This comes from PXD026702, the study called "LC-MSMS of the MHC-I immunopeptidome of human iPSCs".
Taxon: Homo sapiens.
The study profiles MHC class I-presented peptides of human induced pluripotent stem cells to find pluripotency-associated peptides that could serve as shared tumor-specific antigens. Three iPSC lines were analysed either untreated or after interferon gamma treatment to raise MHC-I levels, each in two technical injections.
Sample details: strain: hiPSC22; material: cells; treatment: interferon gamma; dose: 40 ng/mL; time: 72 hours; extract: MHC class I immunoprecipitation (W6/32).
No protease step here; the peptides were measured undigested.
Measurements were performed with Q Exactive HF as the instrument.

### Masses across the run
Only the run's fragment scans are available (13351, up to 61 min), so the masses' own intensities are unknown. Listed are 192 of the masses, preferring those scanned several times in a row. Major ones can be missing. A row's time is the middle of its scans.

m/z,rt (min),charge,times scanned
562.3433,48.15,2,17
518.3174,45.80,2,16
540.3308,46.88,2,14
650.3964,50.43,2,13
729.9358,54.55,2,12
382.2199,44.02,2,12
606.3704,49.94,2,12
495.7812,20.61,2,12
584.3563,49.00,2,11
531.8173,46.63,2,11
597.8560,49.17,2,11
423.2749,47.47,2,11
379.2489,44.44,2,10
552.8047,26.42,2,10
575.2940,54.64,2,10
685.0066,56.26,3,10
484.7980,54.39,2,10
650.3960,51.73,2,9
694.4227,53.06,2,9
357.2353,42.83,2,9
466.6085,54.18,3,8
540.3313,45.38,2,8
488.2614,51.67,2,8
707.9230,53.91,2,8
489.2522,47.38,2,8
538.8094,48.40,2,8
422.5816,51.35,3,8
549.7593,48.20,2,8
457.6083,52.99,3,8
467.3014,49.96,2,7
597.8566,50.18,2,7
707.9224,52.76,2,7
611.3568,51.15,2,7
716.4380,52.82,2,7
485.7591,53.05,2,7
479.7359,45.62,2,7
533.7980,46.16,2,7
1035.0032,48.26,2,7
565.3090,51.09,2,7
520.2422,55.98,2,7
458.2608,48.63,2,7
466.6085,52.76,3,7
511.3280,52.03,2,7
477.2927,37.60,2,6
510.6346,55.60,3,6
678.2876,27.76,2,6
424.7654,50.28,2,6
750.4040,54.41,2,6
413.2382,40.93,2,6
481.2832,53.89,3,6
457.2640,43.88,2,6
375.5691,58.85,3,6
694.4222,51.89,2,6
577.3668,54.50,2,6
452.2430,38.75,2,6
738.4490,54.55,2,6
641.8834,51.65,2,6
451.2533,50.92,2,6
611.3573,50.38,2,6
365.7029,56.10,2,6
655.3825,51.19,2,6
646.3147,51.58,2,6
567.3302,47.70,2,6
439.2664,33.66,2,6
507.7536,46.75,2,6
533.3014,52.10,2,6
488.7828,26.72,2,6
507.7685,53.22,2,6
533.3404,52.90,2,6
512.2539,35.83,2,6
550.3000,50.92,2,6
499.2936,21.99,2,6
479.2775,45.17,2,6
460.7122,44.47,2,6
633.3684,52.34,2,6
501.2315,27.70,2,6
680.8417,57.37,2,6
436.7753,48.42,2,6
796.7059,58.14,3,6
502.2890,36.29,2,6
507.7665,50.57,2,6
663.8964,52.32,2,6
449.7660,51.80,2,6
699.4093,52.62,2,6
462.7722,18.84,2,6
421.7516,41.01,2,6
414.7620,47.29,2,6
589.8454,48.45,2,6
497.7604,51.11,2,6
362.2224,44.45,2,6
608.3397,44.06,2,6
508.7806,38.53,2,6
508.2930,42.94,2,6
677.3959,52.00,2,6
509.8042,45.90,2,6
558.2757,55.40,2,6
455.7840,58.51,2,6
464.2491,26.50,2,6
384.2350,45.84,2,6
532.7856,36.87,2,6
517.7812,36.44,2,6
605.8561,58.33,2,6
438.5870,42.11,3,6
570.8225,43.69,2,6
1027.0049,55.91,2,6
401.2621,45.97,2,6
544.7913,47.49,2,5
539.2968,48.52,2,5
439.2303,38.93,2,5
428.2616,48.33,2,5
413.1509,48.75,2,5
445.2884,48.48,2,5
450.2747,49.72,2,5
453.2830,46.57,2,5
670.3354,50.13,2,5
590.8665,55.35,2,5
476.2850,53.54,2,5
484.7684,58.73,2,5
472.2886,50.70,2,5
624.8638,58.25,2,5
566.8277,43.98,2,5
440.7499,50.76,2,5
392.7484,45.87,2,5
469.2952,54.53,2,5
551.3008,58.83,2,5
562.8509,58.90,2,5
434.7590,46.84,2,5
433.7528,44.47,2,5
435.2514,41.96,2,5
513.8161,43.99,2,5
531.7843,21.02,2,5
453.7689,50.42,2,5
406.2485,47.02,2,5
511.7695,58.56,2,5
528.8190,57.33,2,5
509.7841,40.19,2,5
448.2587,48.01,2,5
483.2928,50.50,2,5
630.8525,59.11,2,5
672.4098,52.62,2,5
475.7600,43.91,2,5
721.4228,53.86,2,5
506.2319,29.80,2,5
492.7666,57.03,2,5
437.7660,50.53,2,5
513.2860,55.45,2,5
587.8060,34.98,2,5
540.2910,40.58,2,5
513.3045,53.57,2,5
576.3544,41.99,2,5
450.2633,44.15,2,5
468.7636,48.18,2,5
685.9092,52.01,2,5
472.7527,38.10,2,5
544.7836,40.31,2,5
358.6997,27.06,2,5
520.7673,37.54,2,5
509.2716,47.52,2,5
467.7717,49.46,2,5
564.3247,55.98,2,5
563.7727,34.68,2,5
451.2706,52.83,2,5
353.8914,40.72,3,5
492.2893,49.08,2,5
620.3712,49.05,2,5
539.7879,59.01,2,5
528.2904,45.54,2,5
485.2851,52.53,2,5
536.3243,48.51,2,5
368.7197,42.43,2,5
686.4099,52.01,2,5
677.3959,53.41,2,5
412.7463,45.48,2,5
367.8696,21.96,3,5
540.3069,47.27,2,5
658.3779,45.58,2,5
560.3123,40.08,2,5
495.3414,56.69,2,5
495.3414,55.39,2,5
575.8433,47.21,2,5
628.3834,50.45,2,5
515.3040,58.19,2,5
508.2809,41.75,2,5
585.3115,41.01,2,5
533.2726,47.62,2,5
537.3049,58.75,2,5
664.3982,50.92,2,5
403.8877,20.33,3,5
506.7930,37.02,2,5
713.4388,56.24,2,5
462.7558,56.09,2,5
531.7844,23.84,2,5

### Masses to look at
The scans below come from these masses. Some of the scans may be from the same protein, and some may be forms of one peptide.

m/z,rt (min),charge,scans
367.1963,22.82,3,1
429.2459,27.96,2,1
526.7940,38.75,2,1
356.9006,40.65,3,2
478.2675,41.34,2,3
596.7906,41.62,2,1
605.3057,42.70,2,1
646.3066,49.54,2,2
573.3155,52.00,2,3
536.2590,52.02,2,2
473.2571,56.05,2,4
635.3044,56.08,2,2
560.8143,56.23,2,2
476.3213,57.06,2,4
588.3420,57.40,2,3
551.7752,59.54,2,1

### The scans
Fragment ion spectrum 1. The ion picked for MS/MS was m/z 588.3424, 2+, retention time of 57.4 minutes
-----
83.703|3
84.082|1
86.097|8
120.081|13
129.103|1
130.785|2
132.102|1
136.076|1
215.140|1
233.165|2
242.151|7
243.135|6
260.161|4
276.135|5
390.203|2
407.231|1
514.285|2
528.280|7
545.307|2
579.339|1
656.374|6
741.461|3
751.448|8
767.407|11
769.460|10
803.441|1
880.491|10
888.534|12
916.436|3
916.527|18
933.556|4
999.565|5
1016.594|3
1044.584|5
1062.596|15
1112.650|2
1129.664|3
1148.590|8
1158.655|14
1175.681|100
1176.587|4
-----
Best match: RELEKLFQL - very strong, 99%
Identified fragments:
84.082  immonium K-NH3
86.097  immonium L/I
120.081  immonium F
132.102  y1
242.151  y2-H2O
243.135  y2-NH3
260.161  y2
390.203  y3-NH3
407.231  y3
514.285  b8-NH3++
528.280  b4
579.339  prec-H2O++
656.374  b5
741.461  a6
751.448  b6-H2O
769.460  b6
888.534  a7
916.527  b7
1016.594  a8
1044.584  b8
1175.681  prec

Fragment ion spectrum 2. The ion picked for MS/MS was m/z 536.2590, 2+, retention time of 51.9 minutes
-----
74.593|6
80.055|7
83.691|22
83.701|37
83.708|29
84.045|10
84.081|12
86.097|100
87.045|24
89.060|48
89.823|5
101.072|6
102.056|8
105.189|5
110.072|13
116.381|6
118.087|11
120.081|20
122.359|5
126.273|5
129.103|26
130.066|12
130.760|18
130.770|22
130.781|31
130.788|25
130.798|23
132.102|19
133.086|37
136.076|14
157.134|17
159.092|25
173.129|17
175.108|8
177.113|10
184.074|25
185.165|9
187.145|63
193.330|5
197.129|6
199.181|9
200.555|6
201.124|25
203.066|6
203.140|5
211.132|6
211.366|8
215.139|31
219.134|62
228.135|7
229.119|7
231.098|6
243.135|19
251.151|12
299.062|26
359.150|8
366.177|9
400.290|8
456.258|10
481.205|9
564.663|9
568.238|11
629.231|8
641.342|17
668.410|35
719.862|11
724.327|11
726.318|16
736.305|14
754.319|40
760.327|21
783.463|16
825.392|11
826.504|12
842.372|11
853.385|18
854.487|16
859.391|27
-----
Best match: HLDDSWVTV - very strong, 99%
Identified fragments:
86.097  immonium L/I
110.072  immonium H
118.087  y1
159.092  immonium W
201.124  y2-H2O
219.134  y2
251.151  b2
366.177  b3
481.205  b4
568.238  b5
726.318  a6
736.305  b6-H2O
754.319  b6
825.392  a7
853.385  b7

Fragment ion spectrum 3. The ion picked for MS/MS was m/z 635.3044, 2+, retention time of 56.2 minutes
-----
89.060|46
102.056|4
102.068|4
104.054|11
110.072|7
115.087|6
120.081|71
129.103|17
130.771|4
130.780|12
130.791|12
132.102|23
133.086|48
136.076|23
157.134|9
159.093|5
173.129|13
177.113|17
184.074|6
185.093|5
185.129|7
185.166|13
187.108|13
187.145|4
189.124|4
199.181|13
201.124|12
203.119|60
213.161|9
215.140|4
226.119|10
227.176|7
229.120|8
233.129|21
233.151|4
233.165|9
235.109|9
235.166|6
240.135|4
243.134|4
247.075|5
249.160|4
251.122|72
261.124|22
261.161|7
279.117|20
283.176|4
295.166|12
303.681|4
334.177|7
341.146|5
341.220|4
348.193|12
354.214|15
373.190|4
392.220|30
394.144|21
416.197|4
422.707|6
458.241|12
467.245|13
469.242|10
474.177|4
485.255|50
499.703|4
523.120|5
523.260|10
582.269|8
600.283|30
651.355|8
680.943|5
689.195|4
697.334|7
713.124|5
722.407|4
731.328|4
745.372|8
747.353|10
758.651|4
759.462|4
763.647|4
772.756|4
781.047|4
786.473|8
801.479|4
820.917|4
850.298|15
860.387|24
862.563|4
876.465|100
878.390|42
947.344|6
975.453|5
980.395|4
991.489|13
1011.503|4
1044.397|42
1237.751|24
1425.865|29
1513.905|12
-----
Best match: FMDPQKMPYL - very strong, 99%
Identified fragments:
104.054  immonium M
120.081  immonium F
132.102  y1
136.076  immonium Y
251.122  a2
279.117  b2
295.166  y2
341.146  internal-DPQ
354.214  internal-PQK
392.220  y3
394.144  b3
469.242  internal-DPQK
485.255  internal-PQKM
523.260  y4
651.355  y5
745.372  internal-PQKMPY
747.353  b6
860.387  b7-H2O
876.465  y7
878.390  b7
975.453  b8
991.489  y8

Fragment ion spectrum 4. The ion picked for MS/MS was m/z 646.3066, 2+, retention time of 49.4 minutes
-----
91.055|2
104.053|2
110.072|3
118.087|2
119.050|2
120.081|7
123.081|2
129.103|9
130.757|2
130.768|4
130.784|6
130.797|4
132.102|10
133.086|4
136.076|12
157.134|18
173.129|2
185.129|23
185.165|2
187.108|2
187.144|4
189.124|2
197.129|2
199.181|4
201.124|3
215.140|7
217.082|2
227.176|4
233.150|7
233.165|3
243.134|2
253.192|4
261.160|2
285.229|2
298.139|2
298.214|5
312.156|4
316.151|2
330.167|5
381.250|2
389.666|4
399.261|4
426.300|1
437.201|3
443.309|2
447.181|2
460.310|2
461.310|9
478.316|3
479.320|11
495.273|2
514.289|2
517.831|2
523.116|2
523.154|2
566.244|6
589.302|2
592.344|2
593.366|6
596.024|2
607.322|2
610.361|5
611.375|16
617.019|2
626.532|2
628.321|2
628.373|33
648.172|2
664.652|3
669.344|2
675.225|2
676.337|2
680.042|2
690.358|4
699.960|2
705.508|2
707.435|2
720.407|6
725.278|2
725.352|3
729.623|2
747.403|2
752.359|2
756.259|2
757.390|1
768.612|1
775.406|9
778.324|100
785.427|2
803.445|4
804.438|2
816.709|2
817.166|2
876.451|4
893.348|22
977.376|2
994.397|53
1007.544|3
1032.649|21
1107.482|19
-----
Best match: ALITDPDEMRM - very strong, 99%
Identified fragments:
104.053  immonium M
157.134  a2
185.129  b2
187.144  internal-IT-CO
197.129  internal-IT-H2O
199.181  internal-LI-CO
215.140  internal-IT
217.082  internal-TD
227.176  internal-LI
298.214  b3
312.156  internal-ITD-H2O
330.167  internal-ITD
381.250  b4-H2O
389.666  y6++
399.261  b4
437.201  y3
447.181  y7++
514.289  b5
566.244  y4
778.324  y6
893.348  y7
977.376  y8-NH3
994.397  y8
1107.482  y9

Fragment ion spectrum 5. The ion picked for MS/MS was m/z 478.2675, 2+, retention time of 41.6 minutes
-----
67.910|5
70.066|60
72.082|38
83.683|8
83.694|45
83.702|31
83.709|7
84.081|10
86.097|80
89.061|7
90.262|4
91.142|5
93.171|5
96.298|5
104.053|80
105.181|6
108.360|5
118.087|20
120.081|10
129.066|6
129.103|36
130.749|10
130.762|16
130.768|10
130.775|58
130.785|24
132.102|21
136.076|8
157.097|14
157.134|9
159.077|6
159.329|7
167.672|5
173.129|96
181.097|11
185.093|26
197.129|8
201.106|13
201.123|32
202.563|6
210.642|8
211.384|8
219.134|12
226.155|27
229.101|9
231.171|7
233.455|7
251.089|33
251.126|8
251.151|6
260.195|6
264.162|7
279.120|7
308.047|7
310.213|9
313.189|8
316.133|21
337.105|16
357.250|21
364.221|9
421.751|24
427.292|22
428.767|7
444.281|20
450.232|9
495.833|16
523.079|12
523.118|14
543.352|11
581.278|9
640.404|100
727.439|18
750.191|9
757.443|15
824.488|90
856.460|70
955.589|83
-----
Best match: MPSPVSPKL - very strong, 99%
Identified fragments:
70.066  immonium P
72.082  immonium V
84.081  immonium K-NH3
86.097  immonium L/I
104.053  immonium M
132.102  y1
201.106  a2
229.101  b2
260.195  y2
313.189  internal-SPK
316.133  b3
357.250  y3
364.221  y7++
444.281  y4
543.352  y5
581.278  b6-H2O
640.404  y6
727.439  y7
824.488  y8

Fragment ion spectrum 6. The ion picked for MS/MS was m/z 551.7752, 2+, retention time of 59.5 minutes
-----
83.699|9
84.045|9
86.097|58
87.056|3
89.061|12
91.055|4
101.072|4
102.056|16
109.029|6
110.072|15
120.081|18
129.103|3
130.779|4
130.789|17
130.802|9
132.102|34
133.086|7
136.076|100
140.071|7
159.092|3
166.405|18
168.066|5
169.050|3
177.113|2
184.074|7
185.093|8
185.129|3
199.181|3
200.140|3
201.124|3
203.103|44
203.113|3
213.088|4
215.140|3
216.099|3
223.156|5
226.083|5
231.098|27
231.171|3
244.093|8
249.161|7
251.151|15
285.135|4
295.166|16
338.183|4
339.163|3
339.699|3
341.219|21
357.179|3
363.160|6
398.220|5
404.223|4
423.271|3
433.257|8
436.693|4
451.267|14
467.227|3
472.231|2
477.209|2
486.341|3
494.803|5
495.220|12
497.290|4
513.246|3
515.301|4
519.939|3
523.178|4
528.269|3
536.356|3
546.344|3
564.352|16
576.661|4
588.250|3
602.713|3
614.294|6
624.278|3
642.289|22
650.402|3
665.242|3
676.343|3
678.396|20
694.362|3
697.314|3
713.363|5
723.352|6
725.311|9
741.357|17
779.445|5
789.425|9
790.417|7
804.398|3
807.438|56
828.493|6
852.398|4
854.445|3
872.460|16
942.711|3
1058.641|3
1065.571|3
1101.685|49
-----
Best match: TEEDLHFVL - very strong, 99%
Identified fragments:
84.045  immonium E-H2O
86.097  immonium L/I
102.056  immonium E
110.072  immonium H
120.081  immonium F
132.102  y1
203.103  a2
213.088  b2-H2O
231.098  b2
231.171  y2
363.160  b6++
398.220  internal-LHF
436.693  b7++
495.220  internal-EDLH
497.290  y4-H2O
513.246  internal-DLHF
515.301  y4
588.250  b5
697.314  a6
725.311  b6
854.445  y7-H2O
872.460  y7
Likely co-fragmented peptide: HLSIINEYL [z=2] - b2 251.151, y2 295.166, b3 338.183, b4 451.267, b5 564.352, b6 678.396, b7 807.438

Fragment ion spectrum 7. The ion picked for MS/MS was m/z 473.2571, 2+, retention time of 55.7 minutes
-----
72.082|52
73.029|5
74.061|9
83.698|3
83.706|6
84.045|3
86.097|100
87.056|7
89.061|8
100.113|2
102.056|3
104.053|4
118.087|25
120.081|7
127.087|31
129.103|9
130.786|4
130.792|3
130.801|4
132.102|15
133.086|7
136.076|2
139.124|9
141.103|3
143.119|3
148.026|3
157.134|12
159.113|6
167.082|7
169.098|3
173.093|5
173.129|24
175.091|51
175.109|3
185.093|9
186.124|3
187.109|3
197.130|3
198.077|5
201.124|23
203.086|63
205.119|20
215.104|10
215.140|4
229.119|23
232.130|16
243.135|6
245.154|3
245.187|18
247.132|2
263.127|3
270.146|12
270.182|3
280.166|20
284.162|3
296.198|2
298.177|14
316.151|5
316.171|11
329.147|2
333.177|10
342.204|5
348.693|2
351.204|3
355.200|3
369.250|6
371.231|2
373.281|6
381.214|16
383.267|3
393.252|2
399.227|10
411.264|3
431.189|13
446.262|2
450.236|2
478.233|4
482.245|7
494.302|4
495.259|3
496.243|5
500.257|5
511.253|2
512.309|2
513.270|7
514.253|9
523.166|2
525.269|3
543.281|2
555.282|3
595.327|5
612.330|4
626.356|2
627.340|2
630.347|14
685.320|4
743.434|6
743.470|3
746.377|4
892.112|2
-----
Best match: AMLPSITNV - very strong, 99%
Identified fragments:
72.082  immonium V
74.061  immonium T
86.097  immonium L/I
87.056  immonium N
104.053  immonium M
118.087  y1
167.082  internal-PS-H2O
173.129  internal-SI-CO
175.091  a2
185.093  internal-PS
197.130  internal-IT-H2O
201.124  internal-SI
203.086  b2
215.104  y2-NH3
215.140  internal-IT
232.130  y2
280.166  internal-LPS-H2O
298.177  internal-LPS
316.151  y3-NH3
316.171  b3
333.177  y3
399.227  internal-PSIT
411.264  internal-LPSI
446.262  y4
482.245  b5-H2O
500.257  b5
513.270  internal-PSITN
595.327  b6-H2O
612.330  y6-H2O
630.347  y6
743.434  y7

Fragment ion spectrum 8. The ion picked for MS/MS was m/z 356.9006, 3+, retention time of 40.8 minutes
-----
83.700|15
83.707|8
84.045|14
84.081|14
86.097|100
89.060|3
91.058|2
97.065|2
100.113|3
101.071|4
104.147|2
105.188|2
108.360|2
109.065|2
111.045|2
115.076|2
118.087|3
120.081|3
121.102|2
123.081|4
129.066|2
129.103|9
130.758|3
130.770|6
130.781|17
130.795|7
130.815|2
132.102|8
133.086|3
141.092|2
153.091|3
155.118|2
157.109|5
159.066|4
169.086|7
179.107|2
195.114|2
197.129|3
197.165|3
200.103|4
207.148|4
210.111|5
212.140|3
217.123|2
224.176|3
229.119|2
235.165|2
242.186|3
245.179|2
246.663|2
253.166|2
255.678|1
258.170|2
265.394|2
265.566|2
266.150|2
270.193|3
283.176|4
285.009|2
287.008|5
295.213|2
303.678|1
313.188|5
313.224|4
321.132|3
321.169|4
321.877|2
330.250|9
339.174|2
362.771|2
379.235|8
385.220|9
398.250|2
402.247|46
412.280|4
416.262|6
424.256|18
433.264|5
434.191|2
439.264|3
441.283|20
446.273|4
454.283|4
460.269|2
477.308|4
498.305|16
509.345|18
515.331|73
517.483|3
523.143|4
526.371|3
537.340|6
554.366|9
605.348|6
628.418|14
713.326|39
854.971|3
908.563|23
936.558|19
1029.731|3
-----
Best match: KLAQIIRQV - very strong, 99%
Identified fragments:
84.045  immonium Q-NH3
84.081  immonium K-NH3
86.097  immonium L/I
101.071  immonium Q
118.087  y1
200.103  internal-AQ
212.140  b4-H2O++
224.176  b2-H2O
229.119  y2-NH3
242.186  b2
258.170  y4++
270.193  internal-IR
295.213  b3-H2O
313.188  internal-LAQ
313.224  b3
385.220  y3-NH3
398.250  internal-IRQ
402.247  y3
412.280  b7++
424.256  b4-NH3
441.283  b4
498.305  y4-NH3
515.331  y4
526.371  a5
537.340  b5-NH3
554.366  b5
628.418  y5

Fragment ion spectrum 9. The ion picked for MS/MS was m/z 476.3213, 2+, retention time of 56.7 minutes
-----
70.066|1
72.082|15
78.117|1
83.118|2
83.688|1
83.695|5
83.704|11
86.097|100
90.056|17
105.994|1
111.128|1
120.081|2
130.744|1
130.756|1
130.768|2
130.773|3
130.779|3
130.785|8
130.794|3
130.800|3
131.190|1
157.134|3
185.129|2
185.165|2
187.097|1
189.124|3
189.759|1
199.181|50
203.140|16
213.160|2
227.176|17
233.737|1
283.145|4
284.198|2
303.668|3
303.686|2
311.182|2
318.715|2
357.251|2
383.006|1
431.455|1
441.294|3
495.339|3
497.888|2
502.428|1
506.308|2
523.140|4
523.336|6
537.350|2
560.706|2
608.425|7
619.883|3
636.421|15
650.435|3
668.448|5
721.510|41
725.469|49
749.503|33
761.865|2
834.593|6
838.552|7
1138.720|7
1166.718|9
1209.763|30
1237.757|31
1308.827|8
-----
Best match: LLGPRLVLA - very strong, 99%
Identified fragments:
70.066  immonium P
72.082  immonium V
86.097  immonium L/I
90.056  y1
185.129  y2-H2O
185.165  internal-LV-CO
199.181  a2
203.140  y2
213.160  internal-LV
227.176  b2
284.198  b3
311.182  internal-GPR
537.350  b5
650.435  b6
668.448  y6
721.510  a7
725.469  y7
749.503  b7
838.552  y8

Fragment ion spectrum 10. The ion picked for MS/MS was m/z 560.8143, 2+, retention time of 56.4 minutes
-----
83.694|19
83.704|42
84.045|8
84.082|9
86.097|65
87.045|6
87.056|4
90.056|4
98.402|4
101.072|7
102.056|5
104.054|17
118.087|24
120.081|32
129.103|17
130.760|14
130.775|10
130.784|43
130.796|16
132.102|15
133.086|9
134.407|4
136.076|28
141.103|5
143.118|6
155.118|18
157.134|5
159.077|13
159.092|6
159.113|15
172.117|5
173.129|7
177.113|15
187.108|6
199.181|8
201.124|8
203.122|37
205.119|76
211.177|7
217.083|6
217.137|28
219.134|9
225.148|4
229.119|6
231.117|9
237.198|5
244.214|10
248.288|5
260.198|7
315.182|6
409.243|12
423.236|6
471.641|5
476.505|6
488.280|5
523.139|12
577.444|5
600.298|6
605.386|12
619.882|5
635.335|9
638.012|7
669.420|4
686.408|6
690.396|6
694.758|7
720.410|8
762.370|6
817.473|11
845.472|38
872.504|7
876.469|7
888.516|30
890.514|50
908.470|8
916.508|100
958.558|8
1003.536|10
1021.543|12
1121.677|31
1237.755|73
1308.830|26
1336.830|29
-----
Best match: VMFRTPLASV - very strong, 99%
Identified fragments:
86.097  immonium L/I
104.054  immonium M
118.087  y1
120.081  immonium F
187.108  y2-H2O
203.122  a2
205.119  y2
231.117  b2
423.236  b7++
635.335  b5
817.473  a7
845.472  b7
872.504  y8-H2O
888.516  a8
890.514  y8
916.508  b8
1003.536  b9
1021.543  y9

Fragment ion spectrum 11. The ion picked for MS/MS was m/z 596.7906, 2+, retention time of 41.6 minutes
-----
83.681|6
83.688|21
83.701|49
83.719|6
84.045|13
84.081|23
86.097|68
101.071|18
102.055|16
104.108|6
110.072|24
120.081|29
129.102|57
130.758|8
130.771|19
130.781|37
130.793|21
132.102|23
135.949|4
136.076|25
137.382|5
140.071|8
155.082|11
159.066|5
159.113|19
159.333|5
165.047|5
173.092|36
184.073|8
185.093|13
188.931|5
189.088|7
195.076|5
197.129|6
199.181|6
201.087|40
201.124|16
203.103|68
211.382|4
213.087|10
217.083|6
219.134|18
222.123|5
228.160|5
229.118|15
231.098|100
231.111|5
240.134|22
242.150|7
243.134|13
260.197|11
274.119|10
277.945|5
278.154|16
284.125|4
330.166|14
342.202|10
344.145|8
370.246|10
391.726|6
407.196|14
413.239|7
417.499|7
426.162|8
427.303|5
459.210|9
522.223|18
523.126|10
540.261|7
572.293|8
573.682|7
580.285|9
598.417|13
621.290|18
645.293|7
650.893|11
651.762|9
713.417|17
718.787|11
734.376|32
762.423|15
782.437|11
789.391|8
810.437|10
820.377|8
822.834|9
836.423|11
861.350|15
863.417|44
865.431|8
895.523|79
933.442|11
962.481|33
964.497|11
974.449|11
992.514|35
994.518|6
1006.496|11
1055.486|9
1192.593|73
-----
Best match: TEVEIVDEKM - very strong, 99%
Identified fragments:
84.045  immonium E-H2O
84.081  immonium K-NH3
86.097  immonium L/I
102.055  immonium E
203.103  a2
213.087  b2-H2O
231.098  b2
278.154  y2
330.166  b3
342.202  internal-VEI
344.145  internal-VDE
407.196  y3
459.210  b4
522.223  y4
572.293  b5
621.290  y5
734.376  y6
863.417  y7
962.481  y8

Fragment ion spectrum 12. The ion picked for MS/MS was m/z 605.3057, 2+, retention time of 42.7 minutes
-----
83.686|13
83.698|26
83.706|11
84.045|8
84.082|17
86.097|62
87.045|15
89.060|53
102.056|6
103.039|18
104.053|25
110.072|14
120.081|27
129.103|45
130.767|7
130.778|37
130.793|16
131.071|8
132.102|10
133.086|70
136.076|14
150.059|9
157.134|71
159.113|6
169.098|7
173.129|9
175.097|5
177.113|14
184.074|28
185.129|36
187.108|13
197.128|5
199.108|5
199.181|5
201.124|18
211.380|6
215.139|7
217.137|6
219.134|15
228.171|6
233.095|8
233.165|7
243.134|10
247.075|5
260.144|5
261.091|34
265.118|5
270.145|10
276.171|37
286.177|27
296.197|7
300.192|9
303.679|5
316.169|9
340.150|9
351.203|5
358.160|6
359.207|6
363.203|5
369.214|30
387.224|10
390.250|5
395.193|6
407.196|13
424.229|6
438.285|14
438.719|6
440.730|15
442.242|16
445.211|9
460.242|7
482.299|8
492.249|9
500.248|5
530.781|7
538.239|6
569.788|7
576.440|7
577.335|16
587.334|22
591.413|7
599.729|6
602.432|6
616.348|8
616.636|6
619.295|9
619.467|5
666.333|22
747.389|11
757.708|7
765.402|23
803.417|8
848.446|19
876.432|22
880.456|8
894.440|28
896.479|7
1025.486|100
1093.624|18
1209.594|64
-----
Best match: ALMEVKMKEM - very strong, 99%
Identified fragments:
84.045  immonium E-H2O
84.082  immonium K-NH3
86.097  immonium L/I
102.056  immonium E
104.053  immonium M
150.059  y1
157.134  a2
185.129  b2
261.091  y2-H2O
316.169  b3
407.196  y3
438.719  y7-H2O++
445.211  b4
530.781  b9++
538.239  y4
569.788  y9++
666.333  y5
747.389  y6-H2O
765.402  y6
803.417  b7
876.432  y7-H2O
894.440  y7
1025.486  y8

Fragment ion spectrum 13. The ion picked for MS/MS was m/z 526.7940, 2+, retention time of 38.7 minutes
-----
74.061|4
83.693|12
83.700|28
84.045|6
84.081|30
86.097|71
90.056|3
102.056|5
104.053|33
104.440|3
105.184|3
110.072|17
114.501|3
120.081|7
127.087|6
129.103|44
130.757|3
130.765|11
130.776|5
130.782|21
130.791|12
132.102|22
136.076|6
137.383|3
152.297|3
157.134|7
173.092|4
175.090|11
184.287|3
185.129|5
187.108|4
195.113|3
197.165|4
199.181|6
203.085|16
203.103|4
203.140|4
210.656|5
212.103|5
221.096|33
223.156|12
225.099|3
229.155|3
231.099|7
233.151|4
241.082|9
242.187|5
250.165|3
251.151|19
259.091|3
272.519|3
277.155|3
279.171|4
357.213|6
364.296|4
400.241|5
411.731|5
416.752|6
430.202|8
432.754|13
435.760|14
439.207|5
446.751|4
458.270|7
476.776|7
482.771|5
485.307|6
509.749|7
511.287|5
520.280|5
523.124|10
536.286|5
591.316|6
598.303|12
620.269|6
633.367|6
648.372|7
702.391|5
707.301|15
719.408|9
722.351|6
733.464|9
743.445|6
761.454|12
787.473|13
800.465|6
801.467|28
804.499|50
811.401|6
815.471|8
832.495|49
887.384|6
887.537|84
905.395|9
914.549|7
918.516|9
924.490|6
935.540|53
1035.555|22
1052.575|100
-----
Best match: KLDKYIAMA - very strong, 99%
Identified fragments:
84.081  immonium K-NH3
86.097  immonium L/I
90.056  y1
104.053  immonium M
136.076  immonium Y
203.085  y2-H2O
221.096  y2
242.187  b2
357.213  b3
416.752  b7++
485.307  b4
520.280  internal-LDKY
648.372  b5
733.464  a6
743.445  b6-H2O
761.454  b6
804.499  a7
811.401  y7
815.471  b7-NH3
832.495  b7
924.490  y8

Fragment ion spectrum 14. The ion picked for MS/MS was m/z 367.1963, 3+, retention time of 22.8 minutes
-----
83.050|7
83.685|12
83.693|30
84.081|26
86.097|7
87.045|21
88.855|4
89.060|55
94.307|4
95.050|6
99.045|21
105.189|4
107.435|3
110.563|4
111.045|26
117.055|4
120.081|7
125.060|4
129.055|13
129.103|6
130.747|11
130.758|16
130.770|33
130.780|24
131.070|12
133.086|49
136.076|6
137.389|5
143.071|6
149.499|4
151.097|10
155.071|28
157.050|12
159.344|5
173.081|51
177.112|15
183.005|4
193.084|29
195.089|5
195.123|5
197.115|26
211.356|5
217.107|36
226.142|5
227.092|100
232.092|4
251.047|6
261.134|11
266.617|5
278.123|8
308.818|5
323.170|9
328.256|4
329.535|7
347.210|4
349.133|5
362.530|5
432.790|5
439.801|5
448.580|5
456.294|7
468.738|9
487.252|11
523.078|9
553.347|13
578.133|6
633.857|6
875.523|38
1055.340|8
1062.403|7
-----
Best match: none found

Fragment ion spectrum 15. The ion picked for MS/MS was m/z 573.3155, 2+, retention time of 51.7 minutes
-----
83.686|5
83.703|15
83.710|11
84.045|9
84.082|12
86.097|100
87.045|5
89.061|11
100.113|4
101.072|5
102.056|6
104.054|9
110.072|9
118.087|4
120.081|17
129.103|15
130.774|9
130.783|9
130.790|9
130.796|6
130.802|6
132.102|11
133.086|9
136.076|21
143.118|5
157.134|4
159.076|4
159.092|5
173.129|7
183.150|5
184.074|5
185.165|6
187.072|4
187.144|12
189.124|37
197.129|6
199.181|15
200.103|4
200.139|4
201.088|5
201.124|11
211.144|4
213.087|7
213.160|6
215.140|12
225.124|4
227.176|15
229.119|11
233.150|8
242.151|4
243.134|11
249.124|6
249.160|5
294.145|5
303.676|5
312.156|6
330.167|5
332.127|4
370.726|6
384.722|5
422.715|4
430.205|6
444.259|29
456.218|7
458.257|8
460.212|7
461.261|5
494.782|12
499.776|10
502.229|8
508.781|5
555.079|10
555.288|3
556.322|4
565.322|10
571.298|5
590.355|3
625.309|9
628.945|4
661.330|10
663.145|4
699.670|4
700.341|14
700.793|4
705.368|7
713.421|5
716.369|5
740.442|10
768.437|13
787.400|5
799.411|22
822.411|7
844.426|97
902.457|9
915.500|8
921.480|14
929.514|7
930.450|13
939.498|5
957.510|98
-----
Best match: KLMDEVAGIVA - moderate, 70%; something else - very weak, 30%
Identified fragments:
84.045  immonium E-H2O
84.082  immonium K-NH3
86.097  immonium L/I
102.056  immonium E
104.054  immonium M
189.124  y2
242.151  internal-AGI
422.715  b8++
716.369  b6
787.400  b7
844.426  b8
929.514  a9
939.498  b9-H2O
957.510  b9

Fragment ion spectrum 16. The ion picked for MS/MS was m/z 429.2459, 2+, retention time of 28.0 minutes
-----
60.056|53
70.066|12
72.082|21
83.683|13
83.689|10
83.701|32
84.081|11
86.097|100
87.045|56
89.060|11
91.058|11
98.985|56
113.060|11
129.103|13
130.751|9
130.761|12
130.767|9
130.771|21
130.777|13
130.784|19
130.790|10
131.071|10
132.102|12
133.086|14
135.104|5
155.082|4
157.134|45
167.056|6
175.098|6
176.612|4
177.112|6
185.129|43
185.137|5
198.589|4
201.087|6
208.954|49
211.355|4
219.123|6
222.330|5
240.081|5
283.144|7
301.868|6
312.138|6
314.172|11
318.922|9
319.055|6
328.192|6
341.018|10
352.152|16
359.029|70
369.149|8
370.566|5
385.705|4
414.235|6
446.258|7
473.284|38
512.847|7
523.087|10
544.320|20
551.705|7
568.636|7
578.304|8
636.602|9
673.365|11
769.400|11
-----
Best match: LAEAGGRAL - weak, 60%; something else - weak, 40%
Identified fragments:
86.097  immonium L/I
132.102  y1
157.134  a2
185.129  b2
314.172  b3
473.284  y5
544.320  y6
673.365  y7

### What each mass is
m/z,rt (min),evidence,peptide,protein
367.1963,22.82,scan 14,unassigned,-
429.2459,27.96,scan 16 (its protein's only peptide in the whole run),LAEAGGRAL (uncertain),"SPG7, if the peptide is right (rests on one peptide)"
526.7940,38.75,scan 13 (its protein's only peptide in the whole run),KLDKYIAMA,RCOR2 (rests on one peptide)
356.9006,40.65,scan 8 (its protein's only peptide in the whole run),KLAQIIRQV,FOXH1 (rests on one peptide)
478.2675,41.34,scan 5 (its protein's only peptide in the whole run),MPSPVSPKL,AFF4 (rests on one peptide)
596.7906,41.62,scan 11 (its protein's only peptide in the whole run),TEVEIVDEKM,LARP1B (rests on one peptide)
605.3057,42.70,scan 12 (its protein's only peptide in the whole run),ALMEVKMKEM,THAP11 (rests on one peptide)
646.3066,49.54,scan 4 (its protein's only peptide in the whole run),ALITDPDEMRM,FEM1A (rests on one peptide)
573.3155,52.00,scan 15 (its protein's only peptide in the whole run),KLMDEVAGIVA (uncertain),"ACOT7, if the peptide is right (rests on one peptide)"
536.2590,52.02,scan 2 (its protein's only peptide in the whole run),HLDDSWVTV,NUP35 (rests on one peptide)
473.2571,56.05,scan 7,AMLPSITNV,TRRAP
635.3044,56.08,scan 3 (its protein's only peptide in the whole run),FMDPQKMPYL,FTO (rests on one peptide)
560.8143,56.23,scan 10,VMFRTPLASV,FBXO5
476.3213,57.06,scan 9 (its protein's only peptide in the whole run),LLGPRLVLA,TMED10 (rests on one peptide)
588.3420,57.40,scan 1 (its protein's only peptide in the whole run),RELEKLFQL,PTTG1 (or a close relative) (rests on one peptide)
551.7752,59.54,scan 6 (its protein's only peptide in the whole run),TEEDLHFVL,PRDM14 (rests on one peptide)